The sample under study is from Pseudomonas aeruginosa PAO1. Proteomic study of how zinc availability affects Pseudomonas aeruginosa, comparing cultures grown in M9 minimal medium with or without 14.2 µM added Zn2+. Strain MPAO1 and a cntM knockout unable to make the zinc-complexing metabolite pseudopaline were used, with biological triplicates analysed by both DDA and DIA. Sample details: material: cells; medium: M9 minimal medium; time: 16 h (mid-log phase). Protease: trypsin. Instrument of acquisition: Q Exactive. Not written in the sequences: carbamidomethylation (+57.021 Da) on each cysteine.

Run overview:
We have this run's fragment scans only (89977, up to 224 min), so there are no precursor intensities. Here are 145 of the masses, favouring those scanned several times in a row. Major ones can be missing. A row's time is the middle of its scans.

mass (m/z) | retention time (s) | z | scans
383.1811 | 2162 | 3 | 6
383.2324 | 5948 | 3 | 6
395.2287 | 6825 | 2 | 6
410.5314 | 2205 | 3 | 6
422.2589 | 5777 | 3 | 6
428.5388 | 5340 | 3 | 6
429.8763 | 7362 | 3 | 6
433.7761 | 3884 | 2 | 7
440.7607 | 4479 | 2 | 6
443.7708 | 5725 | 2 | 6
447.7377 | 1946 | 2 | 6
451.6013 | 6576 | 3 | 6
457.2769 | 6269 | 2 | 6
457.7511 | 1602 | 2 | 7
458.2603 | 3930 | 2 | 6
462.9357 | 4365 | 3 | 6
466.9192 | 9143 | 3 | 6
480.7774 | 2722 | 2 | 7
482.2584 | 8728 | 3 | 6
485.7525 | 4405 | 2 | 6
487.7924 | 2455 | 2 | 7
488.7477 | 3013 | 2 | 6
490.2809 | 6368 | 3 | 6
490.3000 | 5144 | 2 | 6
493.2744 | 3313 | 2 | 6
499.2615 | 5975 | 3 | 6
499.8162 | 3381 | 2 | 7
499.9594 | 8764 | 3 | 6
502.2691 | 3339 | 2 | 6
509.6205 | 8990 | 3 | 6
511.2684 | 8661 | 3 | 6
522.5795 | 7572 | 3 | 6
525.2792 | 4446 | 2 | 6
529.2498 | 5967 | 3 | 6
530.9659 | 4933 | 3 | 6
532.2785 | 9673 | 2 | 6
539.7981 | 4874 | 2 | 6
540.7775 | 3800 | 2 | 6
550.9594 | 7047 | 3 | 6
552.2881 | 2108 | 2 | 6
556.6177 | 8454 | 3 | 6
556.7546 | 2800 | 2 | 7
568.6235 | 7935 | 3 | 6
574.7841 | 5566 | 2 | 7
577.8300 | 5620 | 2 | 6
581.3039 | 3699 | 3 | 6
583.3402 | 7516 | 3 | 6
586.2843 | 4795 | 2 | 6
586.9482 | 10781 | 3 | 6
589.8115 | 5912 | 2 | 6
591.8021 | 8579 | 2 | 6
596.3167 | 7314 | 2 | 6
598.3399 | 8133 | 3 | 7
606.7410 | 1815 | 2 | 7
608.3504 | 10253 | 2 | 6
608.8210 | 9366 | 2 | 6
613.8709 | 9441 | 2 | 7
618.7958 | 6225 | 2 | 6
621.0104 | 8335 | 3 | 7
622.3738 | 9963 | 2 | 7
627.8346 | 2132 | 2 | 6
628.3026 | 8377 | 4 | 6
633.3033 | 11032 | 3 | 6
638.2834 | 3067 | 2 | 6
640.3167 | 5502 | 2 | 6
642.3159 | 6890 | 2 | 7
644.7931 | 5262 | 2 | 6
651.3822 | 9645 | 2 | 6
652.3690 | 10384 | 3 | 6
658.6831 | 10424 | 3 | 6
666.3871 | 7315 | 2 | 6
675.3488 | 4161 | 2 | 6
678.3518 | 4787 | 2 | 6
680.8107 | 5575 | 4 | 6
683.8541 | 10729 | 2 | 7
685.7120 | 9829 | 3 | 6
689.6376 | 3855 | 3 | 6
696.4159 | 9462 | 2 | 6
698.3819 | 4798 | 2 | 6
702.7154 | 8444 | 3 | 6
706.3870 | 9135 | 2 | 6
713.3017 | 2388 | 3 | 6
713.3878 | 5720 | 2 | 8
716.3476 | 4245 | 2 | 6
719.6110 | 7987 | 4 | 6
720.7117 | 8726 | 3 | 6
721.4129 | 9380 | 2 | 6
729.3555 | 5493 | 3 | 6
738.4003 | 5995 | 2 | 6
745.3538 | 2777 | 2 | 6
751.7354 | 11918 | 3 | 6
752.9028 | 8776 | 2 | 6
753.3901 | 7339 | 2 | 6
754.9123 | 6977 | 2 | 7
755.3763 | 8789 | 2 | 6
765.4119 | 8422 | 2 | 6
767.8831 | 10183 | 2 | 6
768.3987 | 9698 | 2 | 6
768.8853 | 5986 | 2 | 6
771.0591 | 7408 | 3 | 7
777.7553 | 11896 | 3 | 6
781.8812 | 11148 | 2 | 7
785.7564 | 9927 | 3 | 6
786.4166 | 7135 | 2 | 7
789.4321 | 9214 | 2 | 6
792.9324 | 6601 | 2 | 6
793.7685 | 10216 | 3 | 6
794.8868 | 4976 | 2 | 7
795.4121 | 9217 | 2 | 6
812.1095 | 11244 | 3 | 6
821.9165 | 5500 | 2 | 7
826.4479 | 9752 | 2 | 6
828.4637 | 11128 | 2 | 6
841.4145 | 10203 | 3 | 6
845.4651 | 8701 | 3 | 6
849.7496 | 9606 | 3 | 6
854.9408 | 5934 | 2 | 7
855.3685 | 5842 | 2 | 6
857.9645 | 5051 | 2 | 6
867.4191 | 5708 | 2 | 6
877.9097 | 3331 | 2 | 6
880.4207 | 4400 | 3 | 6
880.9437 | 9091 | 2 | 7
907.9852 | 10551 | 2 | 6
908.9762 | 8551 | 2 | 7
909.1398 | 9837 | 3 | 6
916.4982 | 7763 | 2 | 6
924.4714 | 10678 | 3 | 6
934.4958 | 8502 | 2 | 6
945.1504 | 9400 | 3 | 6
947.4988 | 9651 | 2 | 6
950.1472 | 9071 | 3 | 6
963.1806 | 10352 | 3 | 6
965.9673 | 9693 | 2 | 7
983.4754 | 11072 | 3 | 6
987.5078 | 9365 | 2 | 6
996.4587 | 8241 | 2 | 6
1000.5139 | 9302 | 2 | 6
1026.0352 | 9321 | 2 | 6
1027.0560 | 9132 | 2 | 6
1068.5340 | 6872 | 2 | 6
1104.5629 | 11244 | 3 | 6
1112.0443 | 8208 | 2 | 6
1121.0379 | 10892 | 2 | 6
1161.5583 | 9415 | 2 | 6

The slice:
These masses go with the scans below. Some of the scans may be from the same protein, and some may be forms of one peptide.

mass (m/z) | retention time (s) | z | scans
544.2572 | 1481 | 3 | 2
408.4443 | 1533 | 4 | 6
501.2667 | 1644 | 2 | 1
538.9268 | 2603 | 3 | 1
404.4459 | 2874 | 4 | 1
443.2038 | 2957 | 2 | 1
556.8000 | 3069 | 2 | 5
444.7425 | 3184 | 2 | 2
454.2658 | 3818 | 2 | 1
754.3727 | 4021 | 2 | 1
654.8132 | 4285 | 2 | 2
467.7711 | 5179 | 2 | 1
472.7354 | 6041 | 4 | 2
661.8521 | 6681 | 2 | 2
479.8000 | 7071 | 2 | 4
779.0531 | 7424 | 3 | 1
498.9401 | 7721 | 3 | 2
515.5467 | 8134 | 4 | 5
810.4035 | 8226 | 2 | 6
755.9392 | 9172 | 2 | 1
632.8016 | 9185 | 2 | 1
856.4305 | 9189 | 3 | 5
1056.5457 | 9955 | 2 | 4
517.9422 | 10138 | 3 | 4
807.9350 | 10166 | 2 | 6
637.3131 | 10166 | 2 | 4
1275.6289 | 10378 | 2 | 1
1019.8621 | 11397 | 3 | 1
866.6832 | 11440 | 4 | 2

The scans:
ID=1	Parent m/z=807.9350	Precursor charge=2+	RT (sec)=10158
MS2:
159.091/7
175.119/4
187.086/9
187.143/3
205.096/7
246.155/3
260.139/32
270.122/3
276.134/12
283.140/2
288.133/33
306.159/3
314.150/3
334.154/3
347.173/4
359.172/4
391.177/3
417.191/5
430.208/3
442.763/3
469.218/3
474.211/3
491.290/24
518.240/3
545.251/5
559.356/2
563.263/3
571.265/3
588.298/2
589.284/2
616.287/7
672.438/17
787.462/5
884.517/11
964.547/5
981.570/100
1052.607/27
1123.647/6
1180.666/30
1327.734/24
Rank 1: TWFGAAPPDLTLVAR
How sure: 0.99
Source protein: Probable cytochrome c1 (PA4429, Q9HVY6)
Assigned peaks: {"immonium W": 159.091, "y1": 175.119, "int. FG": 205.096, "y2": 246.155, "a2": 260.139, "b2-18": 270.122, "int. FGA": 276.134, "b2": 288.133, "int. WF-28": 306.159, "int. WF": 334.154, "int. FGAA": 347.173, "int. WFG": 391.177, "b3-18": 417.191, "y8^2": 442.763, "b4-18": 474.211, "y9^2": 491.290, "b5-18": 545.251, "y5": 559.356, "b5": 563.263, "b6-18": 616.287, "y6": 672.438, "y7": 787.462, "y8": 884.517, "y9-17": 964.547, "y9": 981.570, "y10": 1052.607, "y11": 1123.647, "y12": 1180.666, "y13": 1327.734}

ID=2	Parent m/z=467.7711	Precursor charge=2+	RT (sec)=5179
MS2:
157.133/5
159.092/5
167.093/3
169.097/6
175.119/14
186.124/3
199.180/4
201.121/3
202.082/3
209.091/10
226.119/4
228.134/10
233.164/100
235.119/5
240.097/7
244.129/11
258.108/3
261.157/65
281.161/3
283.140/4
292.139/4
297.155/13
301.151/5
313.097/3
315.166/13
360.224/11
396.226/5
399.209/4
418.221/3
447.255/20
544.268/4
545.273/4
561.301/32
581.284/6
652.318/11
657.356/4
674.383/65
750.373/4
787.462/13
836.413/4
Rank 1: FLLNSVNK
How sure: 0.99
Source protein: Mce/MlaD domain-containing protein (PA4454, Q9HVW3)
Assigned peaks: {"int. NS": 202.082, "int. LN": 228.134, "a2": 233.164, "y2-17": 244.129, "b2": 261.157, "int. NSV-18": 283.140, "int. LNS-18": 297.155, "int. NSV": 301.151, "int. LNS": 315.166, "y3": 360.224, "y4": 447.255, "y5-17": 544.268, "y5": 561.301, "b6-17": 657.356, "b6": 674.383, "y7": 787.462}

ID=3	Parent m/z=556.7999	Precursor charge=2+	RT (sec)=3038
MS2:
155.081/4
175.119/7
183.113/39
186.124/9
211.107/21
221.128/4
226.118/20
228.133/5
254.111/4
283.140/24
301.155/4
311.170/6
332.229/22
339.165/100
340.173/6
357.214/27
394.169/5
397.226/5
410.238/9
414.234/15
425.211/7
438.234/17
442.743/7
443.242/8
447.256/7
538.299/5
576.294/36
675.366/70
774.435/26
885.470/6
Rank 1: (pyro)-QVQVVEDGKK
How sure: 0.99
Source protein: Probable cytochrome c1 (PA4429, Q9HVY6)
Assigned peaks: {"a2": 183.113, "int. GK": 186.124, "b2": 211.107, "int. VQ": 228.133, "a3": 311.170, "y3": 332.229, "b3": 339.165, "a4": 410.238, "b4": 438.234, "y8-18^2": 442.743, "y8-17^2": 443.242, "y4": 447.256, "y5": 576.294, "y6": 675.366, "y7": 774.435, "y8-17": 885.470}

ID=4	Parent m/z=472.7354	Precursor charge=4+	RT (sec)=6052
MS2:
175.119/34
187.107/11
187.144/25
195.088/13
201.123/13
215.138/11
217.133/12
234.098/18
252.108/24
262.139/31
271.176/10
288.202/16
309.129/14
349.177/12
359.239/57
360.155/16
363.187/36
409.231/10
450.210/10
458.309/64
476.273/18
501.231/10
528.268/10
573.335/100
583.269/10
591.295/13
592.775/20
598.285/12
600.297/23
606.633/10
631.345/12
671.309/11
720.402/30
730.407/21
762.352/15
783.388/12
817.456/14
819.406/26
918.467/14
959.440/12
Rank 1: AGGHGPQLDHVDIDLTDK
How sure: 0.99
Source protein: Probable cytochrome c1 (PA4429, Q9HVY6)
Assigned peaks: {"int. GGH": 252.108, "y2": 262.139, "int. GGHG": 309.129, "y3": 363.187, "y4": 476.273, "y9^2": 528.268, "y5": 591.295, "b12^2": 592.775, "y14^2": 783.388, "y7": 819.406, "y8": 918.467}

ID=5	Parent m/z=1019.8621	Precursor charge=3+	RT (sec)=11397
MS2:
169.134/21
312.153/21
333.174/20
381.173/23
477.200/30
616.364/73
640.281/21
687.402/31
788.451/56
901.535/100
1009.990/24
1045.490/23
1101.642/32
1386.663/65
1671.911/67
Rank 1: VTM(ox)EINQNVNNLPVDSTASILTAGLLGEK
How sure: 0.90
Source protein: Mce/MlaD domain-containing protein (PA4454, Q9HVW3)
Assigned peaks: {"int. PVD": 312.153, "y3": 333.174, "b4": 477.200, "y6": 616.364, "y7": 687.402, "y8": 788.451, "y9": 901.535, "b9": 1045.490, "y11": 1101.642, "b12": 1386.663, "y17": 1671.911}

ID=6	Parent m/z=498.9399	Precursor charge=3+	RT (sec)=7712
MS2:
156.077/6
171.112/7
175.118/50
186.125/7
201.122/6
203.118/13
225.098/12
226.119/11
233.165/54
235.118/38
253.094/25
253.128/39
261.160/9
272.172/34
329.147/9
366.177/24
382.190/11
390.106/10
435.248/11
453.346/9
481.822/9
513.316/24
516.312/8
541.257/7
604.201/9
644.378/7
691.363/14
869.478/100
Rank 1: LFLDHPQQILDR
How sure: 0.99
Source protein: Transcriptional regulatory protein GltR (gltR, G3XCY6)
Assigned peaks: {"y1": 175.118, "int. DH-28": 225.098, "int. PQ": 226.119, "a2": 233.165, "int. HP": 235.118, "int. DH": 253.094, "b2": 261.160, "int. LDH": 366.177, "y7^2": 435.248, "y4": 516.312, "y5": 644.378, "y11^2": 691.363, "y7": 869.478}

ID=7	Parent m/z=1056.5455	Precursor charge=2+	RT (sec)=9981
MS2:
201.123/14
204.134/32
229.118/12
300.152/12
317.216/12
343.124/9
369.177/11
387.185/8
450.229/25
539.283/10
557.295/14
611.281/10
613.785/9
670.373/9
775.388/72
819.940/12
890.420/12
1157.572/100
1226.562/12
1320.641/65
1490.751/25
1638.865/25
Rank 1: DGSTIHDTQSALVLEDLIGK
How sure: 0.90
Source protein: Mce/MlaD domain-containing protein (PA4454, Q9HVW3)
Assigned peaks: {"y2": 204.134, "y3": 317.216, "b4-18": 343.124, "b6": 611.281, "b12^2": 613.785, "y15^2": 819.940, "b12": 1226.562, "y15": 1638.865}

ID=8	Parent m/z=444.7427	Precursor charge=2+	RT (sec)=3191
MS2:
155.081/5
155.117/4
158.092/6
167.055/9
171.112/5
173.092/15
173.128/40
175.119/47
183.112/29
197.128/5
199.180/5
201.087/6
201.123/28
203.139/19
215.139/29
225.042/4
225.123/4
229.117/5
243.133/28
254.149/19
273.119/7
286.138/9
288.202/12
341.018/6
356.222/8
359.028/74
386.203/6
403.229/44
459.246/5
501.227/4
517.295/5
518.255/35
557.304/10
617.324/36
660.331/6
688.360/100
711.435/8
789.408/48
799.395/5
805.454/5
Rank 1: VTAVDLDR
How sure: 0.99
Source protein: Mce/MlaD domain-containing protein (PA4454, Q9HVW3)
Assigned peaks: {"int. TA-18": 155.081, "y1-17": 158.092, "int. AV": 171.112, "int. TA": 173.092, "a2": 173.128, "y1": 175.119, "b2-18": 183.112, "b2": 201.123, "int. DL": 229.117, "b3-18": 254.149, "y2-17": 273.119, "int. AVD": 286.138, "y3-17": 386.203, "y3": 403.229, "y4-17": 501.227, "y4": 518.255, "y5": 617.324, "y6": 688.360, "y7": 789.408}

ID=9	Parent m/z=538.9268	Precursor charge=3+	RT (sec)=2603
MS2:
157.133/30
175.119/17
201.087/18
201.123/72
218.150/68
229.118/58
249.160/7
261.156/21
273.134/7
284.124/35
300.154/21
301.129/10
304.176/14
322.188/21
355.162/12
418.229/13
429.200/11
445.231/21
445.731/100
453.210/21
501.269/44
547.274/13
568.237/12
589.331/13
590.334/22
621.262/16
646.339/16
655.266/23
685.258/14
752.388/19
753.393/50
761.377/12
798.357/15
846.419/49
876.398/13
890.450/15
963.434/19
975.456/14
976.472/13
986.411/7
Rank 1: IGDHM(ox)DIGMKPADAK
How sure: 0.85
Source protein: Probable cytochrome c1 (PA4429, Q9HVY6)
Assigned peaks: {"y2-17": 201.123, "y2": 218.150, "int. PAD": 284.124, "int. PADA": 355.162, "y5": 501.269, "b6-64": 621.262, "b6": 685.258, "b7": 798.357, "b9": 986.411}
Another precursor seems to contribute: VEAEVEAEAK, charge 2, m/z 537.77; its peaks: b2 229.118, b3 300.154, y4 418.229, b4 429.200, y5 547.274, y6 646.339, y8 846.419

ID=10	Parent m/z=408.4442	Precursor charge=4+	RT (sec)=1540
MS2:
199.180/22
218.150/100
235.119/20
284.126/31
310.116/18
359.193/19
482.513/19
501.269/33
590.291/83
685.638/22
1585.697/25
Rank 1: IGDHM(ox)DIGM(ox)KPADAK
How sure: 0.60
Source protein: Probable cytochrome c1 (PA4429, Q9HVY6), if the peptide is right
Assigned peaks: {"y2": 218.150, "int. PAD": 284.126, "int. GDH": 310.116, "y5": 501.269}

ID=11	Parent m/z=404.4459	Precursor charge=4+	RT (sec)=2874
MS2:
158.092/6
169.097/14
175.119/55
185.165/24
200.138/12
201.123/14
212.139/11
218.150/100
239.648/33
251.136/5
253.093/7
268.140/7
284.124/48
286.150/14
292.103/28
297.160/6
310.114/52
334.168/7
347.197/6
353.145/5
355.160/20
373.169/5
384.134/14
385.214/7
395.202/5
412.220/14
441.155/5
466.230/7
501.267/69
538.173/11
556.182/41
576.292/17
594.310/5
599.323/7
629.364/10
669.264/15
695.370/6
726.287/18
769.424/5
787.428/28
Rank 1: IGDHMDIGM(ox)KPADAK
How sure: 0.85
Source protein: Probable cytochrome c1 (PA4429, Q9HVY6)
Assigned peaks: {"y2-18": 200.138, "y2-17": 201.123, "y2": 218.150, "y5^2": 251.136, "int. PAD": 284.124, "int. GDH": 310.114, "int. PADA": 355.160, "int. DHM": 384.134, "int. KPAD": 412.220, "int. GDHM": 441.155, "y5": 501.267, "y6": 629.364, "b6": 669.264, "y8-64": 769.424}

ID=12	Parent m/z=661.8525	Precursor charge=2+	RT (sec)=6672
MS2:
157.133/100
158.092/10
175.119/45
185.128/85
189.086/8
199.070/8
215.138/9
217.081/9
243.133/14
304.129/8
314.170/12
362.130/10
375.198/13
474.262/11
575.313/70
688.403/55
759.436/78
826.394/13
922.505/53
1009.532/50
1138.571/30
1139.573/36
Rank 1: ALESYAITVAER
How sure: 0.99
Source protein: GTP cyclohydrolase-2 (ribA, Q9HWY1)
Assigned peaks: {"a2": 157.133, "y1-17": 158.092, "y1": 175.119, "b2": 185.128, "int. ES-28": 189.086, "int. ES-18": 199.070, "int. IT": 215.138, "int. ES": 217.081, "int. LE": 243.133, "b3": 314.170, "y3": 375.198, "y4": 474.262, "y5": 575.313, "y6": 688.403, "y7": 759.436, "y8": 922.505, "y9": 1009.532, "y10": 1138.571, "y10 isotope": 1139.573}

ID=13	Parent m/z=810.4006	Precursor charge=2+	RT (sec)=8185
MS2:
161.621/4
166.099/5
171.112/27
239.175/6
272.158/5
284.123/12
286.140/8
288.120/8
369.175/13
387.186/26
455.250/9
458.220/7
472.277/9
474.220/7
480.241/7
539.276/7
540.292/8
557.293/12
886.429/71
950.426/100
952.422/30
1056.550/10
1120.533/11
Rank 1: VATDLGIPADLMM(ox)EK
How sure: 0.45
Next best: VATDLGIPADLM(ox)MEK (0.45)
These differ only in where the modification sits.
Source protein: Probable cytochrome c1 (PA4429, Q9HVY6)
Assigned peaks (best match): {"b2": 171.112, "b3": 272.158, "int. PAD": 284.123, "int. DLG": 286.140, "int. ATD": 288.120, "b4-18": 369.175, "b4": 387.186, "b6-18": 539.276, "b6": 557.293, "y8-64": 886.429, "y8": 950.426, "y10": 1120.533}

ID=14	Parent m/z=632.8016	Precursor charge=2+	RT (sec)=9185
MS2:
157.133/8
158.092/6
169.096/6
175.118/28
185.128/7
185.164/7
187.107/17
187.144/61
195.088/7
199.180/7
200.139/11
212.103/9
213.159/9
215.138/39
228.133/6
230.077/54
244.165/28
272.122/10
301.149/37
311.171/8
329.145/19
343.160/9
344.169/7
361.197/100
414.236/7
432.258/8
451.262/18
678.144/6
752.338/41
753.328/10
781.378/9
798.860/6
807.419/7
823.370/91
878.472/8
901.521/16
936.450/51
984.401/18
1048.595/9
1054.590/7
Rank 1: GGDVLAFEDWR
How sure: 0.99
Source protein: Transcriptional regulatory protein GltR (gltR, G3XCY6)
Assigned peaks: {"int. LA-28": 157.133, "y1-17": 158.092, "y1": 175.118, "int. LA": 185.128, "int. VL-28": 185.164, "int. VL": 213.159, "b3": 230.077, "int. GDV": 272.122, "a4": 301.149, "b4": 329.145, "y2-17": 344.169, "y2": 361.197, "y5": 752.338, "y6": 823.370, "y7": 936.450}

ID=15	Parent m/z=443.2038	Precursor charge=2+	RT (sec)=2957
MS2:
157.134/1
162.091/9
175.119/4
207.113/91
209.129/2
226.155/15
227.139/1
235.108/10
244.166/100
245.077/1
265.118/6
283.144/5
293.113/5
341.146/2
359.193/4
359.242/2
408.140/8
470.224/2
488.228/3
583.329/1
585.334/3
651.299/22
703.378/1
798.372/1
Rank 1: SFYEDPK
How sure: 0.99
Source protein: Probable cytochrome c1 (PA4429, Q9HVY6)
Assigned peaks: {"a2": 207.113, "y2-18": 226.155, "y2-17": 227.139, "b2": 235.108, "y2": 244.166, "int. ED": 245.077, "int. YE-28": 265.118, "int. YE": 293.113, "y3": 359.193, "int. YED": 408.140, "y4-18": 470.224, "y5": 651.299, "y6": 798.372}

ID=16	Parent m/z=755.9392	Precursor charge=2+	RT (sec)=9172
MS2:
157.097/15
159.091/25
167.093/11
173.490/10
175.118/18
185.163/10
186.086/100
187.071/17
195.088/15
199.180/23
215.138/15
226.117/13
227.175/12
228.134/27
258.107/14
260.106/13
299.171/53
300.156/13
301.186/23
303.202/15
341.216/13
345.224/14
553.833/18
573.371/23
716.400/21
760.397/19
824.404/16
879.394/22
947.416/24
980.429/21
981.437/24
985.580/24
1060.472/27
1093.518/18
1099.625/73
Rank 1: ANLLNNANIATIIR
How sure: 0.90
Source protein: Putative prophage major tail sheath protein (gpFI, Q02TE1)
Assigned peaks: {"y1": 175.118, "b2": 186.086, "b3": 299.171, "int. NLL": 341.216, "y5": 573.371, "y9": 985.580, "y10": 1099.625}

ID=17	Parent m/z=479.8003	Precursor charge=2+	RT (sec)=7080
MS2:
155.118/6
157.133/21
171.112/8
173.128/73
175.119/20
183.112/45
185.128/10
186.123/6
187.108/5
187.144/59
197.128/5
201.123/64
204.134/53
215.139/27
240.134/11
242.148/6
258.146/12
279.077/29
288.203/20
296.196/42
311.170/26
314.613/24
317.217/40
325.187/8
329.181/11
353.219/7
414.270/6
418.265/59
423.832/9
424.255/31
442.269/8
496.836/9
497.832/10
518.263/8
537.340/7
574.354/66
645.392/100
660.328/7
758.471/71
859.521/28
Rank 1: VTLAGVTIGK
How sure: 0.99
Source protein: Mce/MlaD domain-containing protein (PA4454, Q9HVW3)
Assigned peaks: {"int. LA-28": 157.133, "int. IG": 171.112, "a2": 173.128, "b2-18": 183.112, "int. LA": 185.128, "y2-18": 186.123, "y2-17": 187.108, "int. TL-28": 187.144, "int. TL-18": 197.128, "b2": 201.123, "y2": 204.134, "int. TL": 215.139, "int. GVT-18": 240.134, "int. LAG": 242.148, "int. GVT": 258.146, "b3-18": 296.196, "y3": 317.217, "int. AGVT": 329.181, "a5": 414.270, "y4": 418.265, "b5-18": 424.255, "b5": 442.269, "y6": 574.354, "y7": 645.392, "y8": 758.471, "y9": 859.521}

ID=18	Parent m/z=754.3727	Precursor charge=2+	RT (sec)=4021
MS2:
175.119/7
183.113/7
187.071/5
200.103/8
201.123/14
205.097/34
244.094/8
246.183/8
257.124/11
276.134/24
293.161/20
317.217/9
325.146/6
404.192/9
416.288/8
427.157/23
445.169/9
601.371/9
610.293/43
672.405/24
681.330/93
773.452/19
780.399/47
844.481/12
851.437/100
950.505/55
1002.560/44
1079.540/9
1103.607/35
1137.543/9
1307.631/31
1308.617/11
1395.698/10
Rank 1: ISGGGGEVAVAGSQYR
How sure: 0.90
Source protein: Inner membrane ABC transporter permease protein YejB (PA1809, Q9I2T5)
Assigned peaks: {"y1": 175.119, "b2-18": 183.113, "int. GE": 187.071, "b2": 201.123, "int. GGE": 244.094, "y5": 610.293, "y6": 681.330, "y7": 780.399, "y8": 851.437, "y9": 950.505, "y10": 1079.540, "y14": 1307.631}
Another precursor seems to contribute: FGAQTGTATAGQVAVK, charge 2, m/z 753.90; its peaks: b2 205.097, y2 246.183, b3 276.134, y3 317.217, b4 404.192, y4 416.288, y7 672.405, y8 773.452, y9 844.481, y11 1002.560, y12 1103.607

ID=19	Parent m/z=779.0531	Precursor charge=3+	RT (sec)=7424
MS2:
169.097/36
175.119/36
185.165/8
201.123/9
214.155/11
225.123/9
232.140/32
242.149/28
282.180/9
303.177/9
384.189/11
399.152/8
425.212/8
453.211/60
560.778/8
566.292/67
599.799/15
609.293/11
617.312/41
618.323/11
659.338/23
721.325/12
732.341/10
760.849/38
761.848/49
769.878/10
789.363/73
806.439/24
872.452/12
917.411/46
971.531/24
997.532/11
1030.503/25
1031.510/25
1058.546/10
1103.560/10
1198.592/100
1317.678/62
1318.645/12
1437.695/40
Rank 1: SDLHIPGTQSTPAIQGDWQAGR
How sure: 0.99
Source protein: Uncharacterized protein PA14_02130 (PA14_02130, Q02UQ8)
Assigned peaks: {"int. PA": 169.097, "y1": 175.119, "int. IQ-28": 214.155, "y2": 232.140, "int. IQ": 242.149, "int. PAI": 282.180, "y3": 303.177, "int. PGTQ": 384.189, "a4": 425.212, "b4": 453.211, "b5": 566.292, "y11^2": 599.799, "b12-17^2": 609.293, "y5": 617.312, "y6": 732.341, "y7": 789.363, "y8": 917.411, "y9": 1030.503, "y9 isotope": 1031.510, "y11": 1198.592}

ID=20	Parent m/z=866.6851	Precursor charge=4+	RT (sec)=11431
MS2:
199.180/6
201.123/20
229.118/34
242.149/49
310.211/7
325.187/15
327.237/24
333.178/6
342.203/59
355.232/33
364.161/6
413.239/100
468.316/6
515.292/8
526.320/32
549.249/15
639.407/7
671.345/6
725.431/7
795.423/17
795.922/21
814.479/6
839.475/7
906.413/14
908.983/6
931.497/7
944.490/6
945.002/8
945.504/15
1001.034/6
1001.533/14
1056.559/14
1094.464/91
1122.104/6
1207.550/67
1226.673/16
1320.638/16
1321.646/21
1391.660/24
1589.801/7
Rank 1: unidentified
Seems to contain ions of: DIIAILGMDELSEADK, charge 2, m/z 866.94; its peaks: b2 229.118, y3 333.178, b3 342.203, b4 413.239, b5 526.320, y5 549.249, b6 639.407, y10 1094.464, y11 1207.550, y12 1320.638

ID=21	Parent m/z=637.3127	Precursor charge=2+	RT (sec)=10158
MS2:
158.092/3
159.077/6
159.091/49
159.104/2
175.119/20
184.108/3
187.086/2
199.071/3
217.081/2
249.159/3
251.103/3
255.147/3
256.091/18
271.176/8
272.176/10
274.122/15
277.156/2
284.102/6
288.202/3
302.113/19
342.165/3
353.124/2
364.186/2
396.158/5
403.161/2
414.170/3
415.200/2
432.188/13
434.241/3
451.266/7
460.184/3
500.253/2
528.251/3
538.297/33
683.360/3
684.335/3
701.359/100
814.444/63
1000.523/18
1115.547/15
Rank 1: GTDWLYSYLR
How sure: 0.99
Source protein: Probable cytochrome c1 (PA4429, Q9HVY6)
Assigned peaks: {"y1-17": 158.092, "b2": 159.077, "immonium W": 159.091, "y1": 175.119, "int. TD-18": 199.071, "int. TD": 217.081, "int. LY-28": 249.159, "int. YS": 251.103, "b3-18": 256.091, "y2-17": 271.176, "int. LY": 277.156, "y2": 288.202, "int. DW": 302.113, "int. LYS": 364.186, "int. TDW": 403.161, "a4": 432.188, "y3-17": 434.241, "y3": 451.266, "b4": 460.184, "y4": 538.297, "y5-17": 684.335, "y5": 701.359, "y6": 814.444, "y7": 1000.523, "y8": 1115.547}

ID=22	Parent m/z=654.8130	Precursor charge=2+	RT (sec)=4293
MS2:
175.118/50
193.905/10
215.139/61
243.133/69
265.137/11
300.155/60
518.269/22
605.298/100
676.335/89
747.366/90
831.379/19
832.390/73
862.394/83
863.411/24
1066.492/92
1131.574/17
Rank 1: LEGFDAASGGATGR
How sure: 0.99
Source protein: Inner membrane ABC transporter permease protein YejB (PA1809, Q9I2T5)
Assigned peaks: {"y1": 175.118, "a2": 215.139, "b2": 243.133, "b3": 300.155, "y6": 518.269, "y7": 605.298, "y8": 676.335, "y9": 747.366, "y10": 862.394, "y12": 1066.492}

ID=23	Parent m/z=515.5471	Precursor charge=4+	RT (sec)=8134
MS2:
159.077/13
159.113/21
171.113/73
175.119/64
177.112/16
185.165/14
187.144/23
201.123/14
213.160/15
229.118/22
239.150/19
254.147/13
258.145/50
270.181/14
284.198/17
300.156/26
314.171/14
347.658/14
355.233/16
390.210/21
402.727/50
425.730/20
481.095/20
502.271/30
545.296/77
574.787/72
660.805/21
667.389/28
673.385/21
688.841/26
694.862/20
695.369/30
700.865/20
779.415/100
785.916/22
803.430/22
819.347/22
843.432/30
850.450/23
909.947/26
Rank 1: none found

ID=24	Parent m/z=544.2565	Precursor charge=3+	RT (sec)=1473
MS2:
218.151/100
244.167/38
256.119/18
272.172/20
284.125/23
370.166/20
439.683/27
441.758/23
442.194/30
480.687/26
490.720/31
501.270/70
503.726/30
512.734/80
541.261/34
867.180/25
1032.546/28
Rank 1: IGDHM(ox)DIGM(ox)KPADAK
How sure: 0.60
Source protein: Probable cytochrome c1 (PA4429, Q9HVY6), if the peptide is right
Assigned peaks: {"y2": 218.151, "int. PAD": 284.125, "y5": 501.270}

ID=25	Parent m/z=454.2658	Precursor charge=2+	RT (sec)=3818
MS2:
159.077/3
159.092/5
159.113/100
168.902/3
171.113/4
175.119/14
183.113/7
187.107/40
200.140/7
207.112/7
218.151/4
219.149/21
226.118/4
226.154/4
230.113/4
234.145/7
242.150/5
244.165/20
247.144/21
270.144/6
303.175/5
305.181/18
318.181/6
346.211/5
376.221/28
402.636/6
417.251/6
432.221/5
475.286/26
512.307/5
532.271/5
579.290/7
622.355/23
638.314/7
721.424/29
Rank 1: SVVFVAASK
How sure: 0.99
Source protein: GTP cyclohydrolase-2 (ribA, Q9HWY1)
Assigned peaks: {"int. AS": 159.077, "a2": 159.113, "int. VA": 171.113, "b2": 187.107, "int. VF-28": 219.149, "int. AAS": 230.113, "y2": 234.145, "int. VAA": 242.150, "int. VF": 247.144, "y3": 305.181, "int. FVA": 318.181, "int. VVF": 346.211, "y4": 376.221, "int. VFVA": 417.251, "y5": 475.286, "y6": 622.355, "y7": 721.424}

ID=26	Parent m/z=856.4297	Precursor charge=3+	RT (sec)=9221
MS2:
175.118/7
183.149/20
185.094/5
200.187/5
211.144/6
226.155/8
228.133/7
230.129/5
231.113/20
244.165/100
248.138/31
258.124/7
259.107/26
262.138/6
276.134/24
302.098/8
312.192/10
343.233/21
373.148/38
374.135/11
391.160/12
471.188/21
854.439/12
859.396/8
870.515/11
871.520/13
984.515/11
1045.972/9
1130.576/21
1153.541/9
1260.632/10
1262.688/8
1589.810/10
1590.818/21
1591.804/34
Rank 1: QFDPLTGTPLTHEACDQLTVVPK
How sure: 0.90
Source protein: Probable cytochrome c1 (PA4429, Q9HVY6)
Assigned peaks: {"int. PL-28": 183.149, "int. PL": 211.144, "y2-18": 226.155, "y2": 244.165, "a2": 248.138, "b2-18": 258.124, "b2-17": 259.107, "b2": 276.134, "int. PLT": 312.192, "y3": 343.233, "b3-18": 373.148, "b3-17": 374.135, "b3": 391.160, "b4-17": 471.188, "y15^2": 854.439, "y10": 1130.576}

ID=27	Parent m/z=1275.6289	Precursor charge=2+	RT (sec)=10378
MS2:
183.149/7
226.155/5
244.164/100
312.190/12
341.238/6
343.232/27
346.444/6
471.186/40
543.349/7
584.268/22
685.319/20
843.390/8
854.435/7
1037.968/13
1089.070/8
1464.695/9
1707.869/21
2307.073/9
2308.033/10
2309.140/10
Compared with scan 26, this peptide measures about 17.02 Da lighter. The peaks in common include that scan's y2, y3 and y15^2.
Rank 1: (pyro)-QFDPLTGTPLTHEACDQLTVVPK
How sure: 0.90
Source protein: Probable cytochrome c1 (PA4429, Q9HVY6)
Assigned peaks: {"y2-18": 226.155, "y2": 244.164, "int. PLT": 312.190, "y3": 343.232, "b4": 471.186, "y5": 543.349, "b5": 584.268, "b6": 685.319, "b8": 843.390, "y15^2": 854.435, "y20^2": 1089.070, "y15": 1707.869, "b21": 2307.073}

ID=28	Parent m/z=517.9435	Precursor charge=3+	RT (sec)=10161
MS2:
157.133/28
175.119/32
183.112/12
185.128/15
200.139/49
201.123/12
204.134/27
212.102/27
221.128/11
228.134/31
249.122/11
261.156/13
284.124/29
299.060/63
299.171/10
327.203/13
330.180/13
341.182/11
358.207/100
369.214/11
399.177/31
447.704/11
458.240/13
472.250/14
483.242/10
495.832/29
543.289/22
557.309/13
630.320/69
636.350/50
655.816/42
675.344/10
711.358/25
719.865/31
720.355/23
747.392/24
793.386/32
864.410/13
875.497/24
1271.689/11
Rank 1: NLVTFLAYSANPNK
How sure: 0.99
Source protein: Probable cytochrome c1 (PA4429, Q9HVY6)
Assigned peaks: {"a2": 200.139, "b2": 228.134, "y2": 261.156, "b3": 327.203, "y3-17": 341.182, "y3": 358.207, "y4": 472.250, "y5": 543.289, "b5-18": 557.309, "y6": 630.320, "y7": 793.386, "y8": 864.410}

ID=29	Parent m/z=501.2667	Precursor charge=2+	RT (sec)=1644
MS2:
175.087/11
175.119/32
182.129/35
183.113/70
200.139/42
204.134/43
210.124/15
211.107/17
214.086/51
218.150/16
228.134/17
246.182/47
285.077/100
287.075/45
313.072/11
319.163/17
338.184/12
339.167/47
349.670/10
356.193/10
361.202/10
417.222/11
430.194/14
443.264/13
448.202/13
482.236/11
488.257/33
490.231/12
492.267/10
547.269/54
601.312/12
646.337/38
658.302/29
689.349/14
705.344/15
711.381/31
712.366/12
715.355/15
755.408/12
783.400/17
Rank 1: QVQVVEDGK
How sure: 0.99
Source protein: Probable cytochrome c1 (PA4429, Q9HVY6)
Assigned peaks: {"a2": 200.139, "y2": 204.134, "b2-18": 210.124, "b2-17": 211.107, "b2": 228.134, "y3": 319.163, "b3-18": 338.184, "b3-17": 339.167, "b3": 356.193, "y4-18": 430.194, "y4": 448.202, "precursor-18^2": 492.267, "y5": 547.269, "y6": 646.337}

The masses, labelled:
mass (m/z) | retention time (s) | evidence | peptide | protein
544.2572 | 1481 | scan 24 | IGDHM(ox)DIGM(ox)KPADAK (uncertain) | Probable cytochrome c1 (Q9HVY6), if the peptide is right
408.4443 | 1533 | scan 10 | IGDHM(ox)DIGM(ox)KPADAK (uncertain) | Probable cytochrome c1 (Q9HVY6), if the peptide is right
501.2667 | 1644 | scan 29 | QVQVVEDGK | Probable cytochrome c1 (Q9HVY6)
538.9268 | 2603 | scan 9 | IGDHM(ox)DIGMKPADAK | Probable cytochrome c1 (Q9HVY6)
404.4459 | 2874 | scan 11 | IGDHMDIGM(ox)KPADAK | Probable cytochrome c1 (Q9HVY6)
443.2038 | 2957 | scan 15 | SFYEDPK | Probable cytochrome c1 (Q9HVY6)
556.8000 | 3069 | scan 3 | (pyro)-QVQVVEDGKK | Probable cytochrome c1 (Q9HVY6)
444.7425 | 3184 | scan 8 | VTAVDLDR | Mce/MlaD domain-containing protein (Q9HVW3)
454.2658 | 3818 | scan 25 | SVVFVAASK | ribA
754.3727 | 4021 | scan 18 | ISGGGGEVAVAGSQYR | Inner membrane ABC transporter permease protein YejB (Q9I2T5)
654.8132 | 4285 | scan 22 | LEGFDAASGGATGR | Inner membrane ABC transporter permease protein YejB (Q9I2T5)
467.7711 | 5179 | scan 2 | FLLNSVNK | Mce/MlaD domain-containing protein (Q9HVW3)
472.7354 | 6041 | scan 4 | AGGHGPQLDHVDIDLTDK | Probable cytochrome c1 (Q9HVY6)
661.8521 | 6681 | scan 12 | ALESYAITVAER | ribA
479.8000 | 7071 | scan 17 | VTLAGVTIGK | Mce/MlaD domain-containing protein (Q9HVW3)
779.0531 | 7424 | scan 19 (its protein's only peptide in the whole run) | SDLHIPGTQSTPAIQGDWQAGR | PA14_02130 (rests on one peptide)
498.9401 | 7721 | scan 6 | LFLDHPQQILDR | gltR
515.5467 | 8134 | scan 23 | unlabelled | -
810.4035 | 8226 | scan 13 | VATDLGIPADLMM(ox)EK (site uncertain) | Probable cytochrome c1 (Q9HVY6)
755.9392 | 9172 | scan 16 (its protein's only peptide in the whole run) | ANLLNNANIATIIR | gpFI (rests on one peptide)
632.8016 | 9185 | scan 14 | GGDVLAFEDWR | gltR
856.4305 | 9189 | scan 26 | QFDPLTGTPLTHEACDQLTVVPK | Probable cytochrome c1 (Q9HVY6)
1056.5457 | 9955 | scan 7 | DGSTIHDTQSALVLEDLIGK | Mce/MlaD domain-containing protein (Q9HVW3)
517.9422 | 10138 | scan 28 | NLVTFLAYSANPNK | Probable cytochrome c1 (Q9HVY6)
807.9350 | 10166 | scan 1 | TWFGAAPPDLTLVAR | Probable cytochrome c1 (Q9HVY6)
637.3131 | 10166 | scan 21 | GTDWLYSYLR | Probable cytochrome c1 (Q9HVY6)
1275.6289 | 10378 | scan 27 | (pyro)-QFDPLTGTPLTHEACDQLTVVPK | Probable cytochrome c1 (Q9HVY6)
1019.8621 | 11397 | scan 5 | VTM(ox)EINQNVNNLPVDSTASILTAGLLGEK | Mce/MlaD domain-containing protein (Q9HVW3)
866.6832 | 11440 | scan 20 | unlabelled | -

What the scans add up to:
- Scans 1, 3, 4, 9, 11, 13, 15, 21, 26, 27, 28 and 29: 10 peptides of Probable cytochrome c1 (PA4429, Q9HVY6). These scans cover residues 20-37, 65-79, 87-116, 119-135, 167-199 and 214-227 of its 260 residues. Scans 10 and 24 may belong here too.
- Scans 2, 5, 7, 8 and 17: 5 peptides of Mce/MlaD domain-containing protein (PA4454, Q9HVW3). These scans cover residues 58-75, 82-110 and 125-152 of its 157 residues.
- Scans 6 and 14: 2 peptides of Transcriptional regulatory protein GltR (gltR, G3XCY6). These scans cover residues 133-143 and 171-182 of its 242 residues.
- Scans 12 and 25: 2 peptides of GTP cyclohydrolase-2 (ribA, Q9HWY1). These scans cover residues 2-10 and 157-168 of its 205 residues.
- Scans 18 and 22: 2 peptides of Inner membrane ABC transporter permease protein YejB (PA1809, Q9I2T5). These scans cover residues 42-71 of its 360 residues.